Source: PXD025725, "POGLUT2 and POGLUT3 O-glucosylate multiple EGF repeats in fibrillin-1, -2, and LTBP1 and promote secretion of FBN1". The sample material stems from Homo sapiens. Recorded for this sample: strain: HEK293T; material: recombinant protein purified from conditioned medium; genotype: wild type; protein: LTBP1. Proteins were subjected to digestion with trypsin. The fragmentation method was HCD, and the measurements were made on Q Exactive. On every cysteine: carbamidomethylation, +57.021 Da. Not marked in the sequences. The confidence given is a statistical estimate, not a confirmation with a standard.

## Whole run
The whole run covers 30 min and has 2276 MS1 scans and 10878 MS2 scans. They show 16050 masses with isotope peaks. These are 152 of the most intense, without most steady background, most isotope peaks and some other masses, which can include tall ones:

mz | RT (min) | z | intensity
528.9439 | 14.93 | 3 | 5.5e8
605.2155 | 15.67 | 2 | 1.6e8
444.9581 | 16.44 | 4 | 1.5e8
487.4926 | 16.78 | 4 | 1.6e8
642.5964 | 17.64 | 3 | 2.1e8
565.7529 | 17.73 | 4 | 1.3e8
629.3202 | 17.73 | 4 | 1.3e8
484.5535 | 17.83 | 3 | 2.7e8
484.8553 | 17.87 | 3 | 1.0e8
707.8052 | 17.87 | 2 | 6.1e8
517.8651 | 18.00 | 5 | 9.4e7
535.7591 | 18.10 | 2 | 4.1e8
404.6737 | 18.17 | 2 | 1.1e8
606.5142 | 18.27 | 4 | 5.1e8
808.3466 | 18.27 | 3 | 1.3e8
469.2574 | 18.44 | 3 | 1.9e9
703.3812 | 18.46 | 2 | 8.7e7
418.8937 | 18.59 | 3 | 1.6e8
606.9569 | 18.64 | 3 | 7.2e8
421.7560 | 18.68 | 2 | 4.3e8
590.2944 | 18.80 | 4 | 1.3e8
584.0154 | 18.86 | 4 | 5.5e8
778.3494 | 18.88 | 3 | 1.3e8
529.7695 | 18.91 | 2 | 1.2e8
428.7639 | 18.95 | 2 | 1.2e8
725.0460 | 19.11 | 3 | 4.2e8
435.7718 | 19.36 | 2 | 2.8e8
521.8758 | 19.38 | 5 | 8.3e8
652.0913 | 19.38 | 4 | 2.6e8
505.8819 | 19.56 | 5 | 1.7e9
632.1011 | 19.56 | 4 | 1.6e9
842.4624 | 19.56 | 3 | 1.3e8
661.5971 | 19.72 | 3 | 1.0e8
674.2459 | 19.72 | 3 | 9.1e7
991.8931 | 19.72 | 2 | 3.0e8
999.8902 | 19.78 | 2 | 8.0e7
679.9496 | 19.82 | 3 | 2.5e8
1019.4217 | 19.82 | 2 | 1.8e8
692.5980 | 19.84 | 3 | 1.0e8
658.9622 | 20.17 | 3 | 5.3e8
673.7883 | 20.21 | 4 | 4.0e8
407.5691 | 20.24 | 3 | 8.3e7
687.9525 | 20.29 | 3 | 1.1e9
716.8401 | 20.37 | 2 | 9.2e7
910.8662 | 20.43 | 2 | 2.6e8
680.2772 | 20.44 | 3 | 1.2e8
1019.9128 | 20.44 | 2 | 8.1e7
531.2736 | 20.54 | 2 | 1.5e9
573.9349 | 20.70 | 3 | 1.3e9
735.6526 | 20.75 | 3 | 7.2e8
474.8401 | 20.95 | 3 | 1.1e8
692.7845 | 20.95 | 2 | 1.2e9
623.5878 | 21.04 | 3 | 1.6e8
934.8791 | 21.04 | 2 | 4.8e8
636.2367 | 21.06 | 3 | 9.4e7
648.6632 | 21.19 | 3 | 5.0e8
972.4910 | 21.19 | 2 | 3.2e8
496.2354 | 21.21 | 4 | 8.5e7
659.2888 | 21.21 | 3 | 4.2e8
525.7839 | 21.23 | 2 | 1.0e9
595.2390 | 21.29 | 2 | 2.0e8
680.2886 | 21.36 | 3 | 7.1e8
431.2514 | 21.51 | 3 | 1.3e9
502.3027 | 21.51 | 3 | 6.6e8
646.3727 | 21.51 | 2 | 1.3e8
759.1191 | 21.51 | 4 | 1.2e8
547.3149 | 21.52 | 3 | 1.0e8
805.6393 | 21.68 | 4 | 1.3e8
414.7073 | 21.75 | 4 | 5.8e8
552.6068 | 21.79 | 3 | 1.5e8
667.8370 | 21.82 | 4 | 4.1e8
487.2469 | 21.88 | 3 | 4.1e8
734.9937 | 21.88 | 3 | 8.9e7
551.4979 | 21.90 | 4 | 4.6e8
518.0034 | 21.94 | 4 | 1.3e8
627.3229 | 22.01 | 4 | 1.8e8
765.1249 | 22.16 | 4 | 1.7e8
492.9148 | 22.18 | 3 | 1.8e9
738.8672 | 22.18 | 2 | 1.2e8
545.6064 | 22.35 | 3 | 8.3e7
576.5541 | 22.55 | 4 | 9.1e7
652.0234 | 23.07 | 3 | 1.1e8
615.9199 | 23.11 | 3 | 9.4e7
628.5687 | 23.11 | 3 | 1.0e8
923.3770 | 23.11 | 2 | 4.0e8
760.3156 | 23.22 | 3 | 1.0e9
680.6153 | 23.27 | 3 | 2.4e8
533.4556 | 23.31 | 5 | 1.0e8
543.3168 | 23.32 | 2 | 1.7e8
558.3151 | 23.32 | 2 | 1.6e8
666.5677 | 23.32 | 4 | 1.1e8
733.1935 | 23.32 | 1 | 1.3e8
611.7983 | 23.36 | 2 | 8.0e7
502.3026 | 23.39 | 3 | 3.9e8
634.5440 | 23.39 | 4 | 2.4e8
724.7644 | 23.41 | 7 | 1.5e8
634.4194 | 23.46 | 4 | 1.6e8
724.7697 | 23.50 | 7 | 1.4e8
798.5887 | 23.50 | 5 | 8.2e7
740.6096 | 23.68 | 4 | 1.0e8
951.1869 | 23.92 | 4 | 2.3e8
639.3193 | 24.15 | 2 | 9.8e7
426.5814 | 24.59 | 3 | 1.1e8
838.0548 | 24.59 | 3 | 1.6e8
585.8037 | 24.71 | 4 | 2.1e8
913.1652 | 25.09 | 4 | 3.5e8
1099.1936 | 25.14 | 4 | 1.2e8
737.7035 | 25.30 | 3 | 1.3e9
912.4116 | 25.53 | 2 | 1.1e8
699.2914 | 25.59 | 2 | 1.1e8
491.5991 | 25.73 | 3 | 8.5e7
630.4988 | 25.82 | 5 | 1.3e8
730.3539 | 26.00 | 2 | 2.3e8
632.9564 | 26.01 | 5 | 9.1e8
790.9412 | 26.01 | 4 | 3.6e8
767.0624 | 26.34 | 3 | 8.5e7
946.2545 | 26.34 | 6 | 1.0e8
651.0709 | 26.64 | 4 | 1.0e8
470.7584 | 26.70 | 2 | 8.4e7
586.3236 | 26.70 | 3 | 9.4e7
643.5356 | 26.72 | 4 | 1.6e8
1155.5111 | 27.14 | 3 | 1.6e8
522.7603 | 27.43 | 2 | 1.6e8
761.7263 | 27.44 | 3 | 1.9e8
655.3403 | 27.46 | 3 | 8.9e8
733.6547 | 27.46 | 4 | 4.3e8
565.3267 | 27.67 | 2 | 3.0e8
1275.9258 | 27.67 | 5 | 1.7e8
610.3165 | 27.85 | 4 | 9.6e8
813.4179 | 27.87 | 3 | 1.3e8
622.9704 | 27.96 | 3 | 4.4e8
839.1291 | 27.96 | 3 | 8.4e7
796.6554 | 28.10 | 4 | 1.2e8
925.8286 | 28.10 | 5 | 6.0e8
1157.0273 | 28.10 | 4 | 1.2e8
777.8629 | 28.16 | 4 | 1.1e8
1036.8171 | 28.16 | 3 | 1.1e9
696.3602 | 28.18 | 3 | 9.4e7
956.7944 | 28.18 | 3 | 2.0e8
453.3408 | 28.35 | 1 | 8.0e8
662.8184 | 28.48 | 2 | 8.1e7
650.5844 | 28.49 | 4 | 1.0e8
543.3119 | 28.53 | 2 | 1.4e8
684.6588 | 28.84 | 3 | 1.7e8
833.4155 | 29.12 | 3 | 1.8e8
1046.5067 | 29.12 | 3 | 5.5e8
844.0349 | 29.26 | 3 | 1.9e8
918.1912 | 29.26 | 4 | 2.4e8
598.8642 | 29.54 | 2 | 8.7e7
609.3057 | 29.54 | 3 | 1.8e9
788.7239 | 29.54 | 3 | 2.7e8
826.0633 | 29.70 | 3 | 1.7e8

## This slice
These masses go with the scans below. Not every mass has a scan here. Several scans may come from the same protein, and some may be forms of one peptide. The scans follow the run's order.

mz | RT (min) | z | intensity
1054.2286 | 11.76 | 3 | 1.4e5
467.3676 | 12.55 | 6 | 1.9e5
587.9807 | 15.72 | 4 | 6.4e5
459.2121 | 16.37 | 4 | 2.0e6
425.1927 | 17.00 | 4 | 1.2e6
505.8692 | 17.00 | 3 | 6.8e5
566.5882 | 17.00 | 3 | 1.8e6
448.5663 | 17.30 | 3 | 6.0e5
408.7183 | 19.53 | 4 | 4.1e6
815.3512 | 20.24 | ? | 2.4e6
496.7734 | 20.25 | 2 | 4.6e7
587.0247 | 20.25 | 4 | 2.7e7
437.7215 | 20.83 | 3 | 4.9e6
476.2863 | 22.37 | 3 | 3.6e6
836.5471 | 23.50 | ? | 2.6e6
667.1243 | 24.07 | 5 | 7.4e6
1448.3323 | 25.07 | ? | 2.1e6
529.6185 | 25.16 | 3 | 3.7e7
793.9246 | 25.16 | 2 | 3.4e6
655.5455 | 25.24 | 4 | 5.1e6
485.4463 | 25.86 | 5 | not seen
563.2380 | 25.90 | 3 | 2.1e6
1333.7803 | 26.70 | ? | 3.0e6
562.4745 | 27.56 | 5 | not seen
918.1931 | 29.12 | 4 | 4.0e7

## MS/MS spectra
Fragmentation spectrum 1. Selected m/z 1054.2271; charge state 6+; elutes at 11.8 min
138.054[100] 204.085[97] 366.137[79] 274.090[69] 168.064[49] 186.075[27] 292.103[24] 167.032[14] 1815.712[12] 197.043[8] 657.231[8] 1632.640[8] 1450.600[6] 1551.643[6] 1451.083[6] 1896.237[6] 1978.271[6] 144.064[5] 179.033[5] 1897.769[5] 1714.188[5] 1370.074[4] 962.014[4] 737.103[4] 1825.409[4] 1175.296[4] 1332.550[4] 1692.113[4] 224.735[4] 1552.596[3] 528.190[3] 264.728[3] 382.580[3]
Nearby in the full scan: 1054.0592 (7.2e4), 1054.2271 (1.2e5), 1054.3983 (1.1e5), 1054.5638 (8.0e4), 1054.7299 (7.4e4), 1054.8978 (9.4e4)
Proposed peptide: not identified

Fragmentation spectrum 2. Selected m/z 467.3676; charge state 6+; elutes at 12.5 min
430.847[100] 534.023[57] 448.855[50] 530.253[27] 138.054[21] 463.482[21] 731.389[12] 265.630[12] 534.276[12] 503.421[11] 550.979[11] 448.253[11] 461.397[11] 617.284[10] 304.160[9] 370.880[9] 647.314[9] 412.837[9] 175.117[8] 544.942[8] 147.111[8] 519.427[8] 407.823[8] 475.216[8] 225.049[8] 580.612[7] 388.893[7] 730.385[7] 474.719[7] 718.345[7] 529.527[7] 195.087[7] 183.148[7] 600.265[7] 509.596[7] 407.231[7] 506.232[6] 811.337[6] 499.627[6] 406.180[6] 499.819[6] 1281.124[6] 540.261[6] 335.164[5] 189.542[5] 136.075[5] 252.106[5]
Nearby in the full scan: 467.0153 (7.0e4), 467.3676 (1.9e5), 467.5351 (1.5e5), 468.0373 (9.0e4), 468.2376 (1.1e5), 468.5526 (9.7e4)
Proposed peptide: NGDPLTHCSDLHHDNHHGHSPEER with an M+1 precursor - leaning, 80%; or N[Deamidated]GDPLTHCSDLHHDNHHGHSPEER - doubtful, 5%
From: Semaphorin-3A (SEMA3A, Q14563)
Peak assignments for the leading candidate: 530.253 (y4) | 265.630 (y4^2+) | 617.284 (y5) | 304.160 (y2) | 175.117 (y1) | 474.719 (y8^2+) | 600.265 (y10^2+)

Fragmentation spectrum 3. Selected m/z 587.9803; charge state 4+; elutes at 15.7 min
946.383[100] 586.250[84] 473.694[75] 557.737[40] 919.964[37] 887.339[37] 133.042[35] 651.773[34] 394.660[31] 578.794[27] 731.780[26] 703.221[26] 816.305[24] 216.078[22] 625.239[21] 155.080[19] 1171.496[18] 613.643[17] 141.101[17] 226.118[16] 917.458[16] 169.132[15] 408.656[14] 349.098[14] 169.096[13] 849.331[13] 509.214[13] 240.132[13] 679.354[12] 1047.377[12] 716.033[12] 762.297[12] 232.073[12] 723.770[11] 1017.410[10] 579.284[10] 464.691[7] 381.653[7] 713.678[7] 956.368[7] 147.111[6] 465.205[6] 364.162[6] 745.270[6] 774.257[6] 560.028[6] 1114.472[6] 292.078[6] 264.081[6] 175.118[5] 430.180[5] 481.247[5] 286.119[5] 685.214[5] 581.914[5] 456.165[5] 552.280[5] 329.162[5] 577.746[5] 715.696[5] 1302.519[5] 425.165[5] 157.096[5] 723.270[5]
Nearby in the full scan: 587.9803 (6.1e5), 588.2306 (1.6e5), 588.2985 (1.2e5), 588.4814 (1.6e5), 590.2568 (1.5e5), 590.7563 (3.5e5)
Proposed peptide: ACHSSCLACMGPAPSHCTGCK - confident, 99%
From: Extracellular matrix organizing protein FRAS1 (FRAS1, Q86XX4)
Peak assignments: 946.383 (y8) | 586.250 (y11^2+) | 473.694 (y8^2+) | 557.737 (y10^2+) | 887.339 (b8) | 133.042 (Imm-C(cam)) | 651.773 (y12^2+) | 731.780 (y13^2+) | 703.221 (b6) | 816.305 (b7) | 625.239 (y5) | 155.080 (int(GP)) | 1171.496 (y11) | 141.101 (int(PA-CO)) | 226.118 (int(GPA)) | 408.656 (b7^2+) | 349.098 (int(CMG)) | 169.096 (int(PA)) | 849.331 (y7) | 509.214 (y9^2+) | 1047.377 (b9) | 762.297 (y6) | 232.073 (b2) | 1017.410 (y9) | 464.691 (y8-H2O^2+) | 381.653 (y6^2+) | 147.111 (y1) | 465.205 (y4) | 364.162 (y3) | 745.270 (y6-NH3) | 1114.472 (y10) | 292.078 (int(CM)) | 264.081 (int(CM-CO)) | 286.119 (int(MGP)) | 685.214 (b6-H2O) | 456.165 (b4) | 577.746 (y11-NH3^2+) | 1302.519 (y12) | 425.165 (y7^2+) | 723.270 (y13-NH3^2+)

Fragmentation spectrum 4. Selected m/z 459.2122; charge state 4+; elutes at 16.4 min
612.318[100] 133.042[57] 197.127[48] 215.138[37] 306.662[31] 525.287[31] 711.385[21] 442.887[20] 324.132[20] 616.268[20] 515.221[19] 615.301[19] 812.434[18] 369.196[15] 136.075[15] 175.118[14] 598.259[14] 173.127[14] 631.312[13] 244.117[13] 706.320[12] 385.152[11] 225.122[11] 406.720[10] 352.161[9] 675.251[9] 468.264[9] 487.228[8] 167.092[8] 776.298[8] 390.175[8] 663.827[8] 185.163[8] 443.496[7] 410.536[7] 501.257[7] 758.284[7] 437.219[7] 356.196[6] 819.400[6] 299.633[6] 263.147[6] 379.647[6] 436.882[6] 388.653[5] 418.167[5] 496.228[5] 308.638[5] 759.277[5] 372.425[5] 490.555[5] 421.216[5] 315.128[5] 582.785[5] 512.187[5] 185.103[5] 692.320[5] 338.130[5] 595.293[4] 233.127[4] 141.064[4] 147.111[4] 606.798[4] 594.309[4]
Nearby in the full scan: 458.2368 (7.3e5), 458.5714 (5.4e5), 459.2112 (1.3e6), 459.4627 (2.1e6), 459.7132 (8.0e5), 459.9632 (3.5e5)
Proposed peptide: none found

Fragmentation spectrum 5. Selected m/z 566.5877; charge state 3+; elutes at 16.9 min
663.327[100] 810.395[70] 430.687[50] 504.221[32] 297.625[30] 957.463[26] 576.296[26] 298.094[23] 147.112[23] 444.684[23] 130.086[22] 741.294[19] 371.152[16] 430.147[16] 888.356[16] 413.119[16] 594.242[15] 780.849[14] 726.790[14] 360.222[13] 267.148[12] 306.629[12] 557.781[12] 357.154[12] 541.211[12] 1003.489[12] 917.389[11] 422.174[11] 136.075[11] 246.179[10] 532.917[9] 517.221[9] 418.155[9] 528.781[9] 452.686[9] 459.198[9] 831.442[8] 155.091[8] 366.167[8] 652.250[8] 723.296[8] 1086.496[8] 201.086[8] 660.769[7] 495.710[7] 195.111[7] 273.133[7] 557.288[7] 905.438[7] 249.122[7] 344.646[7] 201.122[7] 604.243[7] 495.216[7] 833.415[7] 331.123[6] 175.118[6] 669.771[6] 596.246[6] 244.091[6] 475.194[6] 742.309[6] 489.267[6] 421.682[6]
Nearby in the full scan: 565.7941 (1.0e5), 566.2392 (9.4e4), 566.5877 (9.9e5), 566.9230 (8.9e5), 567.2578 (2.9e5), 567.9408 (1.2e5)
Proposed peptide: HCDKAEFFSSENVK - confident, 99%
From: C1GALT1-specific chaperone 1 (C1GALT1C1, Q96EU7)
Peak assignments: 663.327 (y6) | 810.395 (y7) | 297.625 (b5-H2O^2+) | 957.463 (y8) | 576.296 (y5) | 298.094 (b2) | 147.112 (y1) | 444.684 (b7^2+) | 130.086 (y1-NH3) | 741.294 (b6) | 371.152 (b6^2+) | 888.356 (b7) | 413.119 (b3) | 594.242 (b5-H2O) | 780.849 (y13^2+) | 726.790 (b12^2+) | 360.222 (y3) | 306.629 (b5^2+) | 541.211 (b4) | 246.179 (y2) | 418.155 (int(SSEN)) | 1086.496 (y9) | 201.086 (int(AE)) | 660.769 (b11-H2O^2+) | 331.123 (int(SEN)) | 669.771 (b11^2+) | 596.246 (b10-H2O^2+) | 244.091 (int(EN)) | 475.194 (int(CDKA)) | 489.267 (y4)

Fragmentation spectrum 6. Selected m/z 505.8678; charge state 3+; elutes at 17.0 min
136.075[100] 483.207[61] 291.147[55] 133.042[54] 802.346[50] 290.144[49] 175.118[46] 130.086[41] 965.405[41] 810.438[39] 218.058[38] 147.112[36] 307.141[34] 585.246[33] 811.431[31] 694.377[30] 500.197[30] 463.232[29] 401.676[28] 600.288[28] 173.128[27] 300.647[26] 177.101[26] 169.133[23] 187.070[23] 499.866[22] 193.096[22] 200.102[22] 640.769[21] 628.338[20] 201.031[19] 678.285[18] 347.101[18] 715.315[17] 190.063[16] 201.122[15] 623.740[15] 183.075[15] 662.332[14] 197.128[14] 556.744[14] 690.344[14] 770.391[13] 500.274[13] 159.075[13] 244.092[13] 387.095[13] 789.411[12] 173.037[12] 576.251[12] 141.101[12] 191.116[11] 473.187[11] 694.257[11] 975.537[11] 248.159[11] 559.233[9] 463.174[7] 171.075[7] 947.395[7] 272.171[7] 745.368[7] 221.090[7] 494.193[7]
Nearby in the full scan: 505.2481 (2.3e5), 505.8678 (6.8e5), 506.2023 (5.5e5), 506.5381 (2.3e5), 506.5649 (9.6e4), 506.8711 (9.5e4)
Proposed peptide: CGEGFYSDHGVCK - confident, 99%
From: Extracellular matrix organizing protein FRAS1 (FRAS1, Q86XX4)
Peak assignments: 136.075 (Imm-Y) | 483.207 (y8^2+) | 133.042 (a1) | 802.346 (y7) | 130.086 (y1-NH3) | 965.405 (y8) | 218.058 (b2) | 147.112 (y1) | 307.141 (y2) | 585.246 (y10^2+) | 500.197 (parent-NH3^3+) | 463.232 (y4) | 401.676 (y7^2+) | 600.288 (y5) | 300.647 (y5^2+) | 187.070 (int(GE)) | 499.866 (parent-H2O^3+) | 640.769 (y11-H2O^2+) | 678.285 (y12^2+) | 347.101 (b3) | 715.315 (y6) | 190.063 (a2) | 556.744 (y9^2+) | 159.075 (int(GE-CO)) | 244.092 (int(GEG)) | 576.251 (y10-H2O^2+) | 947.395 (y8-H2O)

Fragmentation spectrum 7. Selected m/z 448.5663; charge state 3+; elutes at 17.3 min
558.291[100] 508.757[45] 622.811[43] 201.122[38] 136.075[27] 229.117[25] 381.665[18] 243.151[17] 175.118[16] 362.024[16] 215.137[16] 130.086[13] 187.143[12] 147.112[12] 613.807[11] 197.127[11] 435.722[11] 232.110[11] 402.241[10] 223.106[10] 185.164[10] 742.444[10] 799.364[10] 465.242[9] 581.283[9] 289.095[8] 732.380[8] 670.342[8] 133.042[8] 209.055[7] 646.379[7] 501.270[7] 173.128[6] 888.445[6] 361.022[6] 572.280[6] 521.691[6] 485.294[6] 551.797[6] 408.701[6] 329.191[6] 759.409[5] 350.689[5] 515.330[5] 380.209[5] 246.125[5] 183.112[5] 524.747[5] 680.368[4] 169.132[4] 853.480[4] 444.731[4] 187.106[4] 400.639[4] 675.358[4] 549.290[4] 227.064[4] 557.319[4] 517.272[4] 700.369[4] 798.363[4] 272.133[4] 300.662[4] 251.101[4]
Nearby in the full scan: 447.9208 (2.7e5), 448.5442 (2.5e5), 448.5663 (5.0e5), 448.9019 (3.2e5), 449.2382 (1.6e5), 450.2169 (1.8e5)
Proposed peptide: VEVSLSEDRGPR - confident, 99%
From: Extracellular matrix organizing protein FRAS1 (FRAS1, Q86XX4)
Peak assignments: 558.291 (y10^2+) | 508.757 (y9^2+) | 622.811 (y11^2+) | 201.122 (a2) | 229.117 (b2) | 243.151 (y4^2+) | 175.118 (y1) | 613.807 (y11-H2O^2+) | 799.364 (y7-NH3) | 465.242 (y8^2+) | 485.294 (y4) | 408.701 (y7^2+) | 329.191 (y3) | 187.106 (int(VS)) | 549.290 (y10-H2O^2+) | 272.133 (int(DR)) | 300.662 (y5^2+)

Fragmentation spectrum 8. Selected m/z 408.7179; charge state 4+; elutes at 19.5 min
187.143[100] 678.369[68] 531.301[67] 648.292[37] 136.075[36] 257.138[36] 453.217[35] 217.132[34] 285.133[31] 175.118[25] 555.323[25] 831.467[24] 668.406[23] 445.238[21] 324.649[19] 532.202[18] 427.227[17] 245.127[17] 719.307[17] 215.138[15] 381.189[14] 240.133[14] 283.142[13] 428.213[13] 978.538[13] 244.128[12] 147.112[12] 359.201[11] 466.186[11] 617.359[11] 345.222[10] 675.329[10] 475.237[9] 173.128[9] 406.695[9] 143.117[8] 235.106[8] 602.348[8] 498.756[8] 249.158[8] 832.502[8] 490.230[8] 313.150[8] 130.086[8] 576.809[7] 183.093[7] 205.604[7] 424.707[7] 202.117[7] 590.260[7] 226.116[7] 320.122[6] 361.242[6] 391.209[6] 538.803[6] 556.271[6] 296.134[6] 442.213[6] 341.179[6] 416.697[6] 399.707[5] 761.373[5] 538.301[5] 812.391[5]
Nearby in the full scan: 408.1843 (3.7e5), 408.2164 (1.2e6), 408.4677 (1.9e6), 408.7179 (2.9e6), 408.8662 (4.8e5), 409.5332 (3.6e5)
Proposed peptide: KDPSQPFYLGHTIK with an M+1 precursor - confident, 99%
From: C1GALT1-specific chaperone 1 (C1GALT1C1, Q96EU7)
Peak assignments: 136.075 (Imm-Y) | 555.323 (y5) | 831.467 (y7) | 668.406 (y6) | 428.213 (b4) | 978.538 (y8) | 244.128 (b2) | 147.112 (y1) | 359.201 (y9^3+) | 313.150 (int(PSQ)) | 130.086 (y1-NH3) | 205.604 (b4-H2O^2+) | 226.116 (b2-H2O) | 361.242 (y3) | 538.803 (y9^2+ 13C) | 556.271 (b5) | 296.134 (int(GHT)) | 341.179 (b3) | 538.301 (y9^2+)

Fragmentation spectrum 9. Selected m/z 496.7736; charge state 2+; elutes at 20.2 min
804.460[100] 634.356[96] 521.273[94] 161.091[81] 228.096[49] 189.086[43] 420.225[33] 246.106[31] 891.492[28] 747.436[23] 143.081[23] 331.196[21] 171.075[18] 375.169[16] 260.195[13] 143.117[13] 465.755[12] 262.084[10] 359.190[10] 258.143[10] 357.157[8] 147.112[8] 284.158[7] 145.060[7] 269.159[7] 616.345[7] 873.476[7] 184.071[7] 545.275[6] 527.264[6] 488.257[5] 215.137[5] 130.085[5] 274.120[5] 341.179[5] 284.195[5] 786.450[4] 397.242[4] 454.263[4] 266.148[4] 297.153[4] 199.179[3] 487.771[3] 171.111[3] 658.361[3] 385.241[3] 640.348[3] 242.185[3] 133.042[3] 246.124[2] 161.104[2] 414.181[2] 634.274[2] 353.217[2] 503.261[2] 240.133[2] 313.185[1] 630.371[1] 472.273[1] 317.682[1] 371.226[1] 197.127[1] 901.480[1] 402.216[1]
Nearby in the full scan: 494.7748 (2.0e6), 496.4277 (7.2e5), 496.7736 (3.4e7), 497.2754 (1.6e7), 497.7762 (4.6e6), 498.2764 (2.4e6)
Proposed peptide: TLGSLM[Oxidation]NIK - confident, 99%
From: Forkhead-associated domain-containing protein 1 (FHAD1, B1AJZ9)
Peak assignments: 634.356 (y5) | 521.273 (y4) | 891.492 (y8) | 331.196 (a4) | 375.169 (int(LM[Oxidation]N)) | 260.195 (y2) | 359.190 (b4) | 258.143 (int(LGS)) | 147.112 (y1) | 873.476 (y8-H2O) | 488.257 (parent-NH3^2+) | 215.137 (b2) | 130.085 (y1-NH3) | 341.179 (b4-H2O) | 454.263 (b5-H2O) | 487.771 (parent-H2O^2+) | 242.185 (y2-H2O) | 503.261 (y4-H2O) | 240.133 (int(LGS-H2O)) | 472.273 (b5) | 317.682 (y5^2+) | 371.226 (int(LGSL)) | 197.127 (b2-H2O)

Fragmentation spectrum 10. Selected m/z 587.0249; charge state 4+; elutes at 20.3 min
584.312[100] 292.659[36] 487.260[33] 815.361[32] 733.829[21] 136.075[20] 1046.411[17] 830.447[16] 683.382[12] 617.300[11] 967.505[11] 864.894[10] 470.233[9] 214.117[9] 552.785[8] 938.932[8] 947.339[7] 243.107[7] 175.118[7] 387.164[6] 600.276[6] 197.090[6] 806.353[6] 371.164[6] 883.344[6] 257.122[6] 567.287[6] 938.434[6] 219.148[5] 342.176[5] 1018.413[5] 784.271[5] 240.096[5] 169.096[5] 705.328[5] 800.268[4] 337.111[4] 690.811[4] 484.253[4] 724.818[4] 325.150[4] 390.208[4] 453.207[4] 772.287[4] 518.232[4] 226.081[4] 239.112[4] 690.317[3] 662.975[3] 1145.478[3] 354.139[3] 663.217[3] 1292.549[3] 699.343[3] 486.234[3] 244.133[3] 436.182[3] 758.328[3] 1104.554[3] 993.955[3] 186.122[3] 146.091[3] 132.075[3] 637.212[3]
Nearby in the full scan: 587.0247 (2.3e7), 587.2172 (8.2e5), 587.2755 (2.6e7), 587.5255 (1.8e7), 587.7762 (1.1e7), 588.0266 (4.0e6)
Proposed peptide: unknown

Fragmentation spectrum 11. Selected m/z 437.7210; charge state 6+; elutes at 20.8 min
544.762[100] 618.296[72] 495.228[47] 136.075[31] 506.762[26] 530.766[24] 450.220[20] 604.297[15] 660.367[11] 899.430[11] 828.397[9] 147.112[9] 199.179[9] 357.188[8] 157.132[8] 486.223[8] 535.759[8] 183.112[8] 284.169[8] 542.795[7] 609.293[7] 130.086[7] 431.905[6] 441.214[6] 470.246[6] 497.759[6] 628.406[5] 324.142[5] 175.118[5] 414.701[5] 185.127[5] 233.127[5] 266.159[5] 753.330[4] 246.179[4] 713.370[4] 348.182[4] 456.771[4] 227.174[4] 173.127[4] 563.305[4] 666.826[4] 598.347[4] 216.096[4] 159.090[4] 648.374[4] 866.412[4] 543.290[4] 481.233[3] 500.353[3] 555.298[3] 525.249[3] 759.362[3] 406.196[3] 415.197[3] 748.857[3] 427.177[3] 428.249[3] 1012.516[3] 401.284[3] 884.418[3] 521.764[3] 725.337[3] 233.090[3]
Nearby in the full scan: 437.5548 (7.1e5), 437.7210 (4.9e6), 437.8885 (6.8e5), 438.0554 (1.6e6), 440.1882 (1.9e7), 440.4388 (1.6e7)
Proposed peptide: SGSHRPHTEVFPYILADDKWHK with an M+1 precursor - confident, 99%
From: Protein kinase C-binding protein NELL2 (NELL2, Q99435)
Peak assignments: 544.762 (b10^2+) | 618.296 (b11^2+) | 495.228 (b9^2+) | 136.075 (Imm-Y) | 506.762 (y8^2+) | 450.220 (y7^2+) | 604.297 (b6-H2O) | 899.430 (y7) | 828.397 (y6) | 147.112 (y1) | 199.179 (int(IL-CO)) | 357.188 (y5^2+) | 157.132 (int(LA-CO)) | 486.223 (b9-H2O^2+) | 535.759 (b10-H2O^2+) | 284.169 (y2) | 609.293 (b11-H2O^2+) | 130.086 (y1-NH3) | 441.214 (y7-H2O^2+) | 470.246 (y3) | 497.759 (y8-H2O^2+) | 324.142 (int(WH)) | 414.701 (y6^2+) | 185.127 (int(LA)) | 266.159 (y2-H2O) | 713.370 (y5) | 348.182 (y5-H2O^2+) | 227.174 (int(IL)) | 563.305 (y9^2+) | 666.826 (b12^2+) | 598.347 (y4) | 159.090 (Imm-W) | 525.249 (b5) | 759.362 (b7) | 1012.516 (y8)

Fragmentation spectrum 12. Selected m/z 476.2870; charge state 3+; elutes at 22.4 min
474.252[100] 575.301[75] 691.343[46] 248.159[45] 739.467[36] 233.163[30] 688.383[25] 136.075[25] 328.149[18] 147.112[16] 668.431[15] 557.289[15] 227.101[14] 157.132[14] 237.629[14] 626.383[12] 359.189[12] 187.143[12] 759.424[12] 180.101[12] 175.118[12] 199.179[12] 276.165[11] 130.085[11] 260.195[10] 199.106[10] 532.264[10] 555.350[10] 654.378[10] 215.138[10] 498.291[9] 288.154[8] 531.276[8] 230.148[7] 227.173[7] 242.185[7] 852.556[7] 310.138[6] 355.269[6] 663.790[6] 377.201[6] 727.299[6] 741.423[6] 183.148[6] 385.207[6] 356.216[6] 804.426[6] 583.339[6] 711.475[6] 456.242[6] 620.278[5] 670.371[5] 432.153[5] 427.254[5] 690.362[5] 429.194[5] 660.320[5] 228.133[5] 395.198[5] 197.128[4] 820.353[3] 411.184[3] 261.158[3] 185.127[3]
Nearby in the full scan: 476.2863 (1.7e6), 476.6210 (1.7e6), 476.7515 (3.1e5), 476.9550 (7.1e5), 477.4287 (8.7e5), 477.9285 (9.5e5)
Proposed peptide: IKLLEAAITPETK - confident, 99%
From: Cystathionine gamma-lyase (CTH, P32929)
Peak assignments: 474.252 (y4) | 575.301 (y5) | 248.159 (y2) | 739.467 (b7) | 688.383 (y6) | 328.149 (int(TPE)) | 147.112 (y1) | 668.431 (b6) | 557.289 (y5-H2O) | 227.101 (int(PE)) | 157.132 (int(AI-CO)) | 237.629 (y4^2+) | 359.189 (y3-H2O) | 187.143 (int(IT-CO)) | 759.424 (y7) | 180.101 (y3-H2O^2+) | 199.179 (int(LL-CO)) | 130.085 (y1-NH3) | 199.106 (int(TP)) | 215.138 (int(IT)) | 288.154 (y5^2+) | 230.148 (y2-H2O) | 227.173 (int(LL)) | 242.185 (b2) | 852.556 (b8) | 310.138 (int(TPE-H2O)) | 355.269 (b3) | 377.201 (y3) | 385.207 (int(LEAA)) | 356.216 (int(LLE)) | 711.475 (a7) | 456.242 (y4-H2O) | 670.371 (y6-H2O) | 427.254 (int(LLEA)) | 429.194 (int(TPET)) | 197.128 (int(IT-H2O)) | 185.127 (int(AI))

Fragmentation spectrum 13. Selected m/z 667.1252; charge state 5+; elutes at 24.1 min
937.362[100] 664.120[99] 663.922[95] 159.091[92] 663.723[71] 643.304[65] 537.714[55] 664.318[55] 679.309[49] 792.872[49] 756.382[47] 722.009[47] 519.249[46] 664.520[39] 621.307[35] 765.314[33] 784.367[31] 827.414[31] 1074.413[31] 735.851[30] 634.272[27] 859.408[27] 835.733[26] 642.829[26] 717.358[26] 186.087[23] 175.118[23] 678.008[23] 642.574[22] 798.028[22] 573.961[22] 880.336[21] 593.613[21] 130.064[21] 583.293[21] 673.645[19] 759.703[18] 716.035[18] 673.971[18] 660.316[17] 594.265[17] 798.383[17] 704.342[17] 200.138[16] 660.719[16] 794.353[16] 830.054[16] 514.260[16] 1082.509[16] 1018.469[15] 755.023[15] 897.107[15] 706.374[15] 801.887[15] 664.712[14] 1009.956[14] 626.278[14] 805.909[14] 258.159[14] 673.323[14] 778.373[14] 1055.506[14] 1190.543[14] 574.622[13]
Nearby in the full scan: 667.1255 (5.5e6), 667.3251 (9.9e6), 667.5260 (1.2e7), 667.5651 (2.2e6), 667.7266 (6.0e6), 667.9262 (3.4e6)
Proposed peptide: KANAEELANNLKQEGHNLGLLHGDMDQSER - confident, 99%
From: ATP-dependent RNA helicase DDX42 (DDX42, Q86XP3)
Peak assignments: 937.362 (y8) | 664.120 (parent-NH3^5+ 13C2) | 663.922 (parent-NH3^5+ 13C) | 663.723 (parent-NH3^5+) | 643.304 (b6) | 537.714 (y9^2+) | 664.318 (parent-NH3^5+ 13C3) | 679.309 (y12^2+) | 792.872 (y14^2+) | 756.382 (b7) | 722.009 (y19^3+) | 519.249 (y4) | 621.307 (b17^3+) | 765.314 (y6) | 784.367 (y14-NH3^2+) | 827.414 (b8) | 1074.413 (y9) | 735.851 (y13^2+) | 634.272 (y5) | 859.408 (y23^3+) | 835.733 (y22^3+) | 186.087 (int(AN)) | 175.118 (y1) | 678.008 (b19^3+) | 880.336 (y7) | 593.613 (y16^3+) | 583.293 (b16^3+) | 759.703 (y20^3+) | 200.138 (b2) | 514.260 (b5) | 1082.509 (y19^2+) | 1018.469 (y18^2+) | 897.107 (y24^3+) | 1009.956 (y18-NH3^2+) | 626.278 (b6-NH3) | 805.909 (b15^2+) | 1055.506 (b10)

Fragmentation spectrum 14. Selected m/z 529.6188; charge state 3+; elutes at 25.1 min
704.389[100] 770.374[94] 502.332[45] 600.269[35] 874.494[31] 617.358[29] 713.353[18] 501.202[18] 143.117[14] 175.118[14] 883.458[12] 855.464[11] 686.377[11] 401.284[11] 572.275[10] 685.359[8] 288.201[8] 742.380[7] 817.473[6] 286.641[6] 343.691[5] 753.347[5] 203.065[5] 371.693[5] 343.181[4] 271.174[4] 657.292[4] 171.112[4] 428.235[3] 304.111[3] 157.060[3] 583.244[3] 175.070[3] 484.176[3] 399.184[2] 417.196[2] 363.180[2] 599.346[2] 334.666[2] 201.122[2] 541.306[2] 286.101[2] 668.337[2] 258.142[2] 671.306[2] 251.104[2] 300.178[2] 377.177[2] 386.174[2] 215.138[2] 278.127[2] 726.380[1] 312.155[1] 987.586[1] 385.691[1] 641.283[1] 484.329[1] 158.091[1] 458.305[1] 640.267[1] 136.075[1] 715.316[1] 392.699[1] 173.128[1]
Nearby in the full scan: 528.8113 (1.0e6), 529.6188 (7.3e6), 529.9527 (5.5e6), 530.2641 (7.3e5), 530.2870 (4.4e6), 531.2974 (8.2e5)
Proposed peptide: NDRDVLGISDTLIR - confident, 99%
From: Cystathionine gamma-lyase (CTH, P32929)
Peak assignments: 704.389 (y6) | 770.374 (b7) | 502.332 (y4) | 600.269 (b5) | 874.494 (y8) | 617.358 (y5) | 713.353 (b6) | 501.202 (b4) | 143.117 (int(LG-CO)) | 175.118 (y1) | 883.458 (b8) | 855.464 (a8) | 686.377 (y6-H2O) | 401.284 (y3) | 572.275 (a5) | 685.359 (a6) | 288.201 (y2) | 742.380 (a7) | 817.473 (y7) | 343.691 (y6-H2O^2+) | 753.347 (b7-NH3) | 203.065 (int(SD)) | 271.174 (y2-NH3) | 171.112 (int(LG)) | 304.111 (int(SDT)) | 583.244 (b5-NH3) | 175.070 (int(SD-CO)) | 484.176 (b4-NH3) | 417.196 (int(ISDT)) | 599.346 (y5-H2O) | 201.122 (int(IS)) | 286.101 (int(SDT-H2O)) | 258.142 (int(GIS)) | 251.104 (b4^2+) | 300.178 (y5-H2O^2+) | 377.177 (b7-NH3^2+) | 386.174 (b3) | 215.138 (int(TL)) | 987.586 (y9) | 385.691 (b7^2+) | 158.091 (y1-NH3) | 173.128 (int(IS-CO))

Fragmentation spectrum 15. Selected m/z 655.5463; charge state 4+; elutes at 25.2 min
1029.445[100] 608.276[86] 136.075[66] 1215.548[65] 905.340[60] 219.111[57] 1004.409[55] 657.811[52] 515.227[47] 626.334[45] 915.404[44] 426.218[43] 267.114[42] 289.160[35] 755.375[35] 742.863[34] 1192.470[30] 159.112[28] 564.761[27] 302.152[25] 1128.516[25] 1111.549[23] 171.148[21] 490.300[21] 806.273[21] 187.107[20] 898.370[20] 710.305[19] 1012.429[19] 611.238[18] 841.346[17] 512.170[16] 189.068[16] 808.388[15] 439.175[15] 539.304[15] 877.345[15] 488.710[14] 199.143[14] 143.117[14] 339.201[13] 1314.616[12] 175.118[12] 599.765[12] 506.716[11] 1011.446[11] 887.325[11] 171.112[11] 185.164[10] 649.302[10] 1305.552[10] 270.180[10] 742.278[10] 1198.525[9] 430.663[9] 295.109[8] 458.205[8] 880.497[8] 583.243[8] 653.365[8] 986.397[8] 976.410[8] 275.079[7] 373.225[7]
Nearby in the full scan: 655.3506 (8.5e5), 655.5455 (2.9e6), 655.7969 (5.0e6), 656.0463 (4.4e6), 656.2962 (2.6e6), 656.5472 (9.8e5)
Proposed peptide: YMN[Deamidated]GHSDVVMGLVSVNCESLHNR - fairly confident, 90%
From: Cystathionine gamma-lyase (CTH, P32929)
Peak assignments: 1029.445 (y8) | 608.276 (y10^2+) | 136.075 (Imm-Y) | 1215.548 (y10) | 905.340 (b8) | 1004.409 (b9) | 657.811 (y11^2+) | 515.227 (y8^2+) | 626.334 (y5) | 915.404 (y7) | 426.218 (y3) | 267.114 (a2) | 289.160 (y2) | 755.375 (y6) | 742.863 (y13^2+) | 1192.470 (b11) | 159.112 (int(VS-CO)) | 564.761 (y9^2+) | 302.152 (int(MGL)) | 1128.516 (y9) | 171.148 (int(VV-CO)) | 806.273 (b7) | 187.107 (int(VS)) | 898.370 (y7-NH3) | 1012.429 (y8-NH3) | 189.068 (int(MG)) | 808.388 (y14^2+) | 539.304 (y4) | 877.345 (a8) | 199.143 (int(VV)) | 143.117 (int(GL-CO)) | 1314.616 (y11) | 175.118 (y1) | 599.765 (y10-NH3^2+) | 506.716 (y8-NH3^2+) | 1011.446 (y8-H2O) | 887.325 (b8-H2O) | 171.112 (int(GL)) | 649.302 (y11-NH3^2+) | 1305.552 (b12) | 270.180 (int(GLV)) | 1198.525 (y10-NH3) | 295.109 (b2) | 458.205 (y7^2+) | 986.397 (b9-H2O) | 976.410 (a9) | 275.079 (int(NC))

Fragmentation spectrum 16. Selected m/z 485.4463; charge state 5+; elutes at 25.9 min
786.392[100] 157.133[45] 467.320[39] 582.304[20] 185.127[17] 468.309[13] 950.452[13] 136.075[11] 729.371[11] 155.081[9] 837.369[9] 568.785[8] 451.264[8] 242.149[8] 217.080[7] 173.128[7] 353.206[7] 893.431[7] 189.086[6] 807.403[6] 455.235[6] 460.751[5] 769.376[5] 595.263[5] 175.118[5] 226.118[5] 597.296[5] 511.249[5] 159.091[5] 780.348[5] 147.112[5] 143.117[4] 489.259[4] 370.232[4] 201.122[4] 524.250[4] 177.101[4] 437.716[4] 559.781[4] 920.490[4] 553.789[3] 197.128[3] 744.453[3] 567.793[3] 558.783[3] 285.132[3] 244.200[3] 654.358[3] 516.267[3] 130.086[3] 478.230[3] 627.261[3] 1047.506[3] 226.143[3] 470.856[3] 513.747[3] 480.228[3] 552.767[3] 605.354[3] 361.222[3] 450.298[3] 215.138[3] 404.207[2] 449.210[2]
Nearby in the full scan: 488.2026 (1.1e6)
Proposed peptide: FHNPQIHFLVYAWDSTYRK with an M+1 precursor - fairly confident, 90%
From: Cadherin-1 (CDH1, P12830)
Peak assignments: 136.075 (Imm-Y) | 769.376 (y6) | 511.249 (b8^2+) | 159.091 (Imm-W) | 147.112 (y1) | 437.716 (b7^2+) | 567.793 (b9^2+) | 558.783 (b9-H2O^2+) | 285.132 (b2) | 654.358 (y5) | 130.086 (y1-NH3) | 478.230 (y7^2+) | 513.747 (y8^2+)

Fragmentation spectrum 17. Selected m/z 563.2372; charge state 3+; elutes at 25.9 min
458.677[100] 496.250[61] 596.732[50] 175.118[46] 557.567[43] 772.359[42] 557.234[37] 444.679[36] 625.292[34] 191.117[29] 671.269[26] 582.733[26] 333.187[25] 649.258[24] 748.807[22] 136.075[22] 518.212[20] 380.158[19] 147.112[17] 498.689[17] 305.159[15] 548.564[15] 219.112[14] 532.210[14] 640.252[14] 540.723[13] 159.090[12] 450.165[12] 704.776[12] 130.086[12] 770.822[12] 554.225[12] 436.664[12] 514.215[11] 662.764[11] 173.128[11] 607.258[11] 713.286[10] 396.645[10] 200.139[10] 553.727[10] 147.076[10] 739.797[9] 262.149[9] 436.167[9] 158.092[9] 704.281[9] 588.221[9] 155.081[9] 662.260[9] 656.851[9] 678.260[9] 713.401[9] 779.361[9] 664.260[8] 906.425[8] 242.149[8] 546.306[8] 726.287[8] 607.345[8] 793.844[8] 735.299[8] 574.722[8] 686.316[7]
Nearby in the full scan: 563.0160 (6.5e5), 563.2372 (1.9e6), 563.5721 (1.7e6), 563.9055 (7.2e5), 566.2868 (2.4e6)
Proposed peptide: FAQPGTFEFEYASR + a calcium ion in place of two protons (+37.947 Da) (site open) - fairly confident, 90%
From: Paraspeckle component 1 (PSPC1, Q8WXF1)
Peak assignments: 496.250 (y4) | 175.118 (y1) | 557.567 (parent-NH3^3+) | 772.359 (y6) | 557.234 (parent-H2O^3+) | 625.292 (y5) | 191.117 (a2) | 671.269 (y11^2+) | 333.187 (y3) | 136.075 (Imm-Y) | 219.112 (b2) | 770.822 (y13^2+) | 514.215 (y13^3+) | 662.764 (y11-NH3^2+) | 262.149 (y2) | 158.092 (y1-NH3) | 662.260 (y11-H2O^2+) | 735.299 (y12^2+)

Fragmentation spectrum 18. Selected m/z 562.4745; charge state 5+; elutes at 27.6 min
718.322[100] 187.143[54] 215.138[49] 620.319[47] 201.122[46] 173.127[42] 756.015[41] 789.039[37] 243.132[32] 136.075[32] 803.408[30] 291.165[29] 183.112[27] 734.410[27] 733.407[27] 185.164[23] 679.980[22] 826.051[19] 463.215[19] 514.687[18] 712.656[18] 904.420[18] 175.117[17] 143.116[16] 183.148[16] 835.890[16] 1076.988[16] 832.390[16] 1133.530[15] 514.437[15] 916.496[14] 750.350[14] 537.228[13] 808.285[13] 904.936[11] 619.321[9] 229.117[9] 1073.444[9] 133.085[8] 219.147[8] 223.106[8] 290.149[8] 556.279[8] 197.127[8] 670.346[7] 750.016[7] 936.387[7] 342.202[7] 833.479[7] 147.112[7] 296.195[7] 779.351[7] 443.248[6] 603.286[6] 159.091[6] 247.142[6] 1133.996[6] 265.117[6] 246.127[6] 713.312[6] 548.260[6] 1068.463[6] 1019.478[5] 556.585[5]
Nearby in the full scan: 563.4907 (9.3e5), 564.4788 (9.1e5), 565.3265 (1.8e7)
Proposed peptide: VTLEVIDTEHLEELLHKDDDGDGSK with an M+1 precursor - confident, 99%
From: Semaphorin-3A (SEMA3A, Q14563)
Peak assignments: 718.322 (y19^3+) | 187.143 (int(TL-CO)) | 215.138 (int(TL)) | 201.122 (b2) | 173.127 (a2) | 756.015 (y20^3+) | 789.039 (y21^3+) | 243.132 (int(LE)) | 291.165 (y3) | 183.112 (b2-H2O) | 679.980 (y18^3+) | 463.215 (y5) | 904.420 (y16^2+) | 835.890 (y15^2+) | 1076.988 (y19^2+) | 1133.530 (y20^2+) | 537.228 (y10^2+) | 808.285 (y8) | 229.117 (int(EV)) | 1073.444 (y10) | 223.106 (y5-H2O^2+) | 197.127 (int(TL-H2O)) | 936.387 (y9) | 342.202 (int(LEV)) | 147.112 (y1) | 296.195 (b3-H2O) | 779.351 (y14^2+) | 443.248 (b4) | 603.286 (y16^3+) | 1068.463 (y19-NH3^2+) | 1019.478 (y18^2+)

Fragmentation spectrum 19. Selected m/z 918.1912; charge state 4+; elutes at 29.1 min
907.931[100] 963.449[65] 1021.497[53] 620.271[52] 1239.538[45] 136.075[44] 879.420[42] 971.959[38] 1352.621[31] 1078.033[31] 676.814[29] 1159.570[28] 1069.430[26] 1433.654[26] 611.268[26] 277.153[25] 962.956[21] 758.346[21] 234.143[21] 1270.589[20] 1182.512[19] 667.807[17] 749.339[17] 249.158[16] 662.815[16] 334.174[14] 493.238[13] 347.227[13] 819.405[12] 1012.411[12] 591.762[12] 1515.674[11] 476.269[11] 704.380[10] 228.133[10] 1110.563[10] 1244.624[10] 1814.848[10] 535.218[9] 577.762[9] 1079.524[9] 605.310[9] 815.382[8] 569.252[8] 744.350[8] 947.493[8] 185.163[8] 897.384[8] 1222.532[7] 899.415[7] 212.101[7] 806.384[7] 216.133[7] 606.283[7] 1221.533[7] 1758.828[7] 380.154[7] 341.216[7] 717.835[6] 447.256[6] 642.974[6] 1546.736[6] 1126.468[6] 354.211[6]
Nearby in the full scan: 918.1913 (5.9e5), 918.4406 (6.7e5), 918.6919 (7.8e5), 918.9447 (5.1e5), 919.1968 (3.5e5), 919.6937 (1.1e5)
Proposed peptide: unidentified

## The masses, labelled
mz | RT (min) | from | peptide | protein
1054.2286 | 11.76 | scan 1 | unassigned | -
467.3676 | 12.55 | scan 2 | NGDPLTHCSDLHHDNHHGHSPEER with an M+1 precursor (uncertain) | SEMA3A
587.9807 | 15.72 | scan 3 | ACHSSCLACMGPAPSHCTGCK | FRAS1
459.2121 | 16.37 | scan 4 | unassigned | -
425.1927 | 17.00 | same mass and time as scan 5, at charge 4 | HCDKAEFFSSENVK | C1GALT1C1
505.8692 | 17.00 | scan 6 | CGEGFYSDHGVCK | FRAS1
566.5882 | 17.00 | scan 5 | HCDKAEFFSSENVK | C1GALT1C1
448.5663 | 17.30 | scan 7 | VEVSLSEDRGPR | FRAS1
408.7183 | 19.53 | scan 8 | KDPSQPFYLGHTIK with an M+1 precursor | C1GALT1C1
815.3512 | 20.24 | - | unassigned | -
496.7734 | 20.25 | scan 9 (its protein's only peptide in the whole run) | TLGSLM[Oxidation]NIK | FHAD1 (rests on one peptide)
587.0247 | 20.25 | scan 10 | unassigned | -
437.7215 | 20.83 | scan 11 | SGSHRPHTEVFPYILADDKWHK with an M+1 precursor | NELL2
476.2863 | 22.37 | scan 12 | IKLLEAAITPETK | CTH
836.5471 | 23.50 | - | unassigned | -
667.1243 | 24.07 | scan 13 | KANAEELANNLKQEGHNLGLLHGDMDQSER | DDX42
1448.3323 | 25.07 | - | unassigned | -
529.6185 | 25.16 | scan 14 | NDRDVLGISDTLIR | CTH
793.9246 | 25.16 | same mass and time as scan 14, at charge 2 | NDRDVLGISDTLIR | CTH
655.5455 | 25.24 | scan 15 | YMN[Deamidated]GHSDVVMGLVSVNCESLHNR | CTH
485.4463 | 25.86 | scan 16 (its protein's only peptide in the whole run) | FHNPQIHFLVYAWDSTYRK with an M+1 precursor | CDH1 (rests on one peptide)
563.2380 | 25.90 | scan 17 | FAQPGTFEFEYASR, carrying a calcium ion in place of two protons (+37.947 Da) at an undetermined site | PSPC1
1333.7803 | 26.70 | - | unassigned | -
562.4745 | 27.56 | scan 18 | VTLEVIDTEHLEELLHKDDDGDGSK with an M+1 precursor | SEMA3A
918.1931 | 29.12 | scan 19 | unassigned | -

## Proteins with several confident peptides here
- Scans 2 and 18: 2 peptides of Semaphorin-3A (SEMA3A, Q14563). These scans cover residues 560-583 and 663-687 of its 771 residues.
- Scans 3, 6 and 7: 3 peptides of Extracellular matrix organizing protein FRAS1 (FRAS1, Q86XX4). These scans cover residues 641-674 and 1701-1712 of its 4008 residues.
- Scans 5 and 8: 2 peptides of C1GALT1-specific chaperone 1 (C1GALT1C1, Q96EU7). These scans cover residues 93-106 and 161-174 of its 318 residues.
- Scans 12, 14 and 15: 3 peptides of Cystathionine gamma-lyase (CTH, P32929). These scans cover residues 140-152, 213-235 and 362-375 of its 405 residues.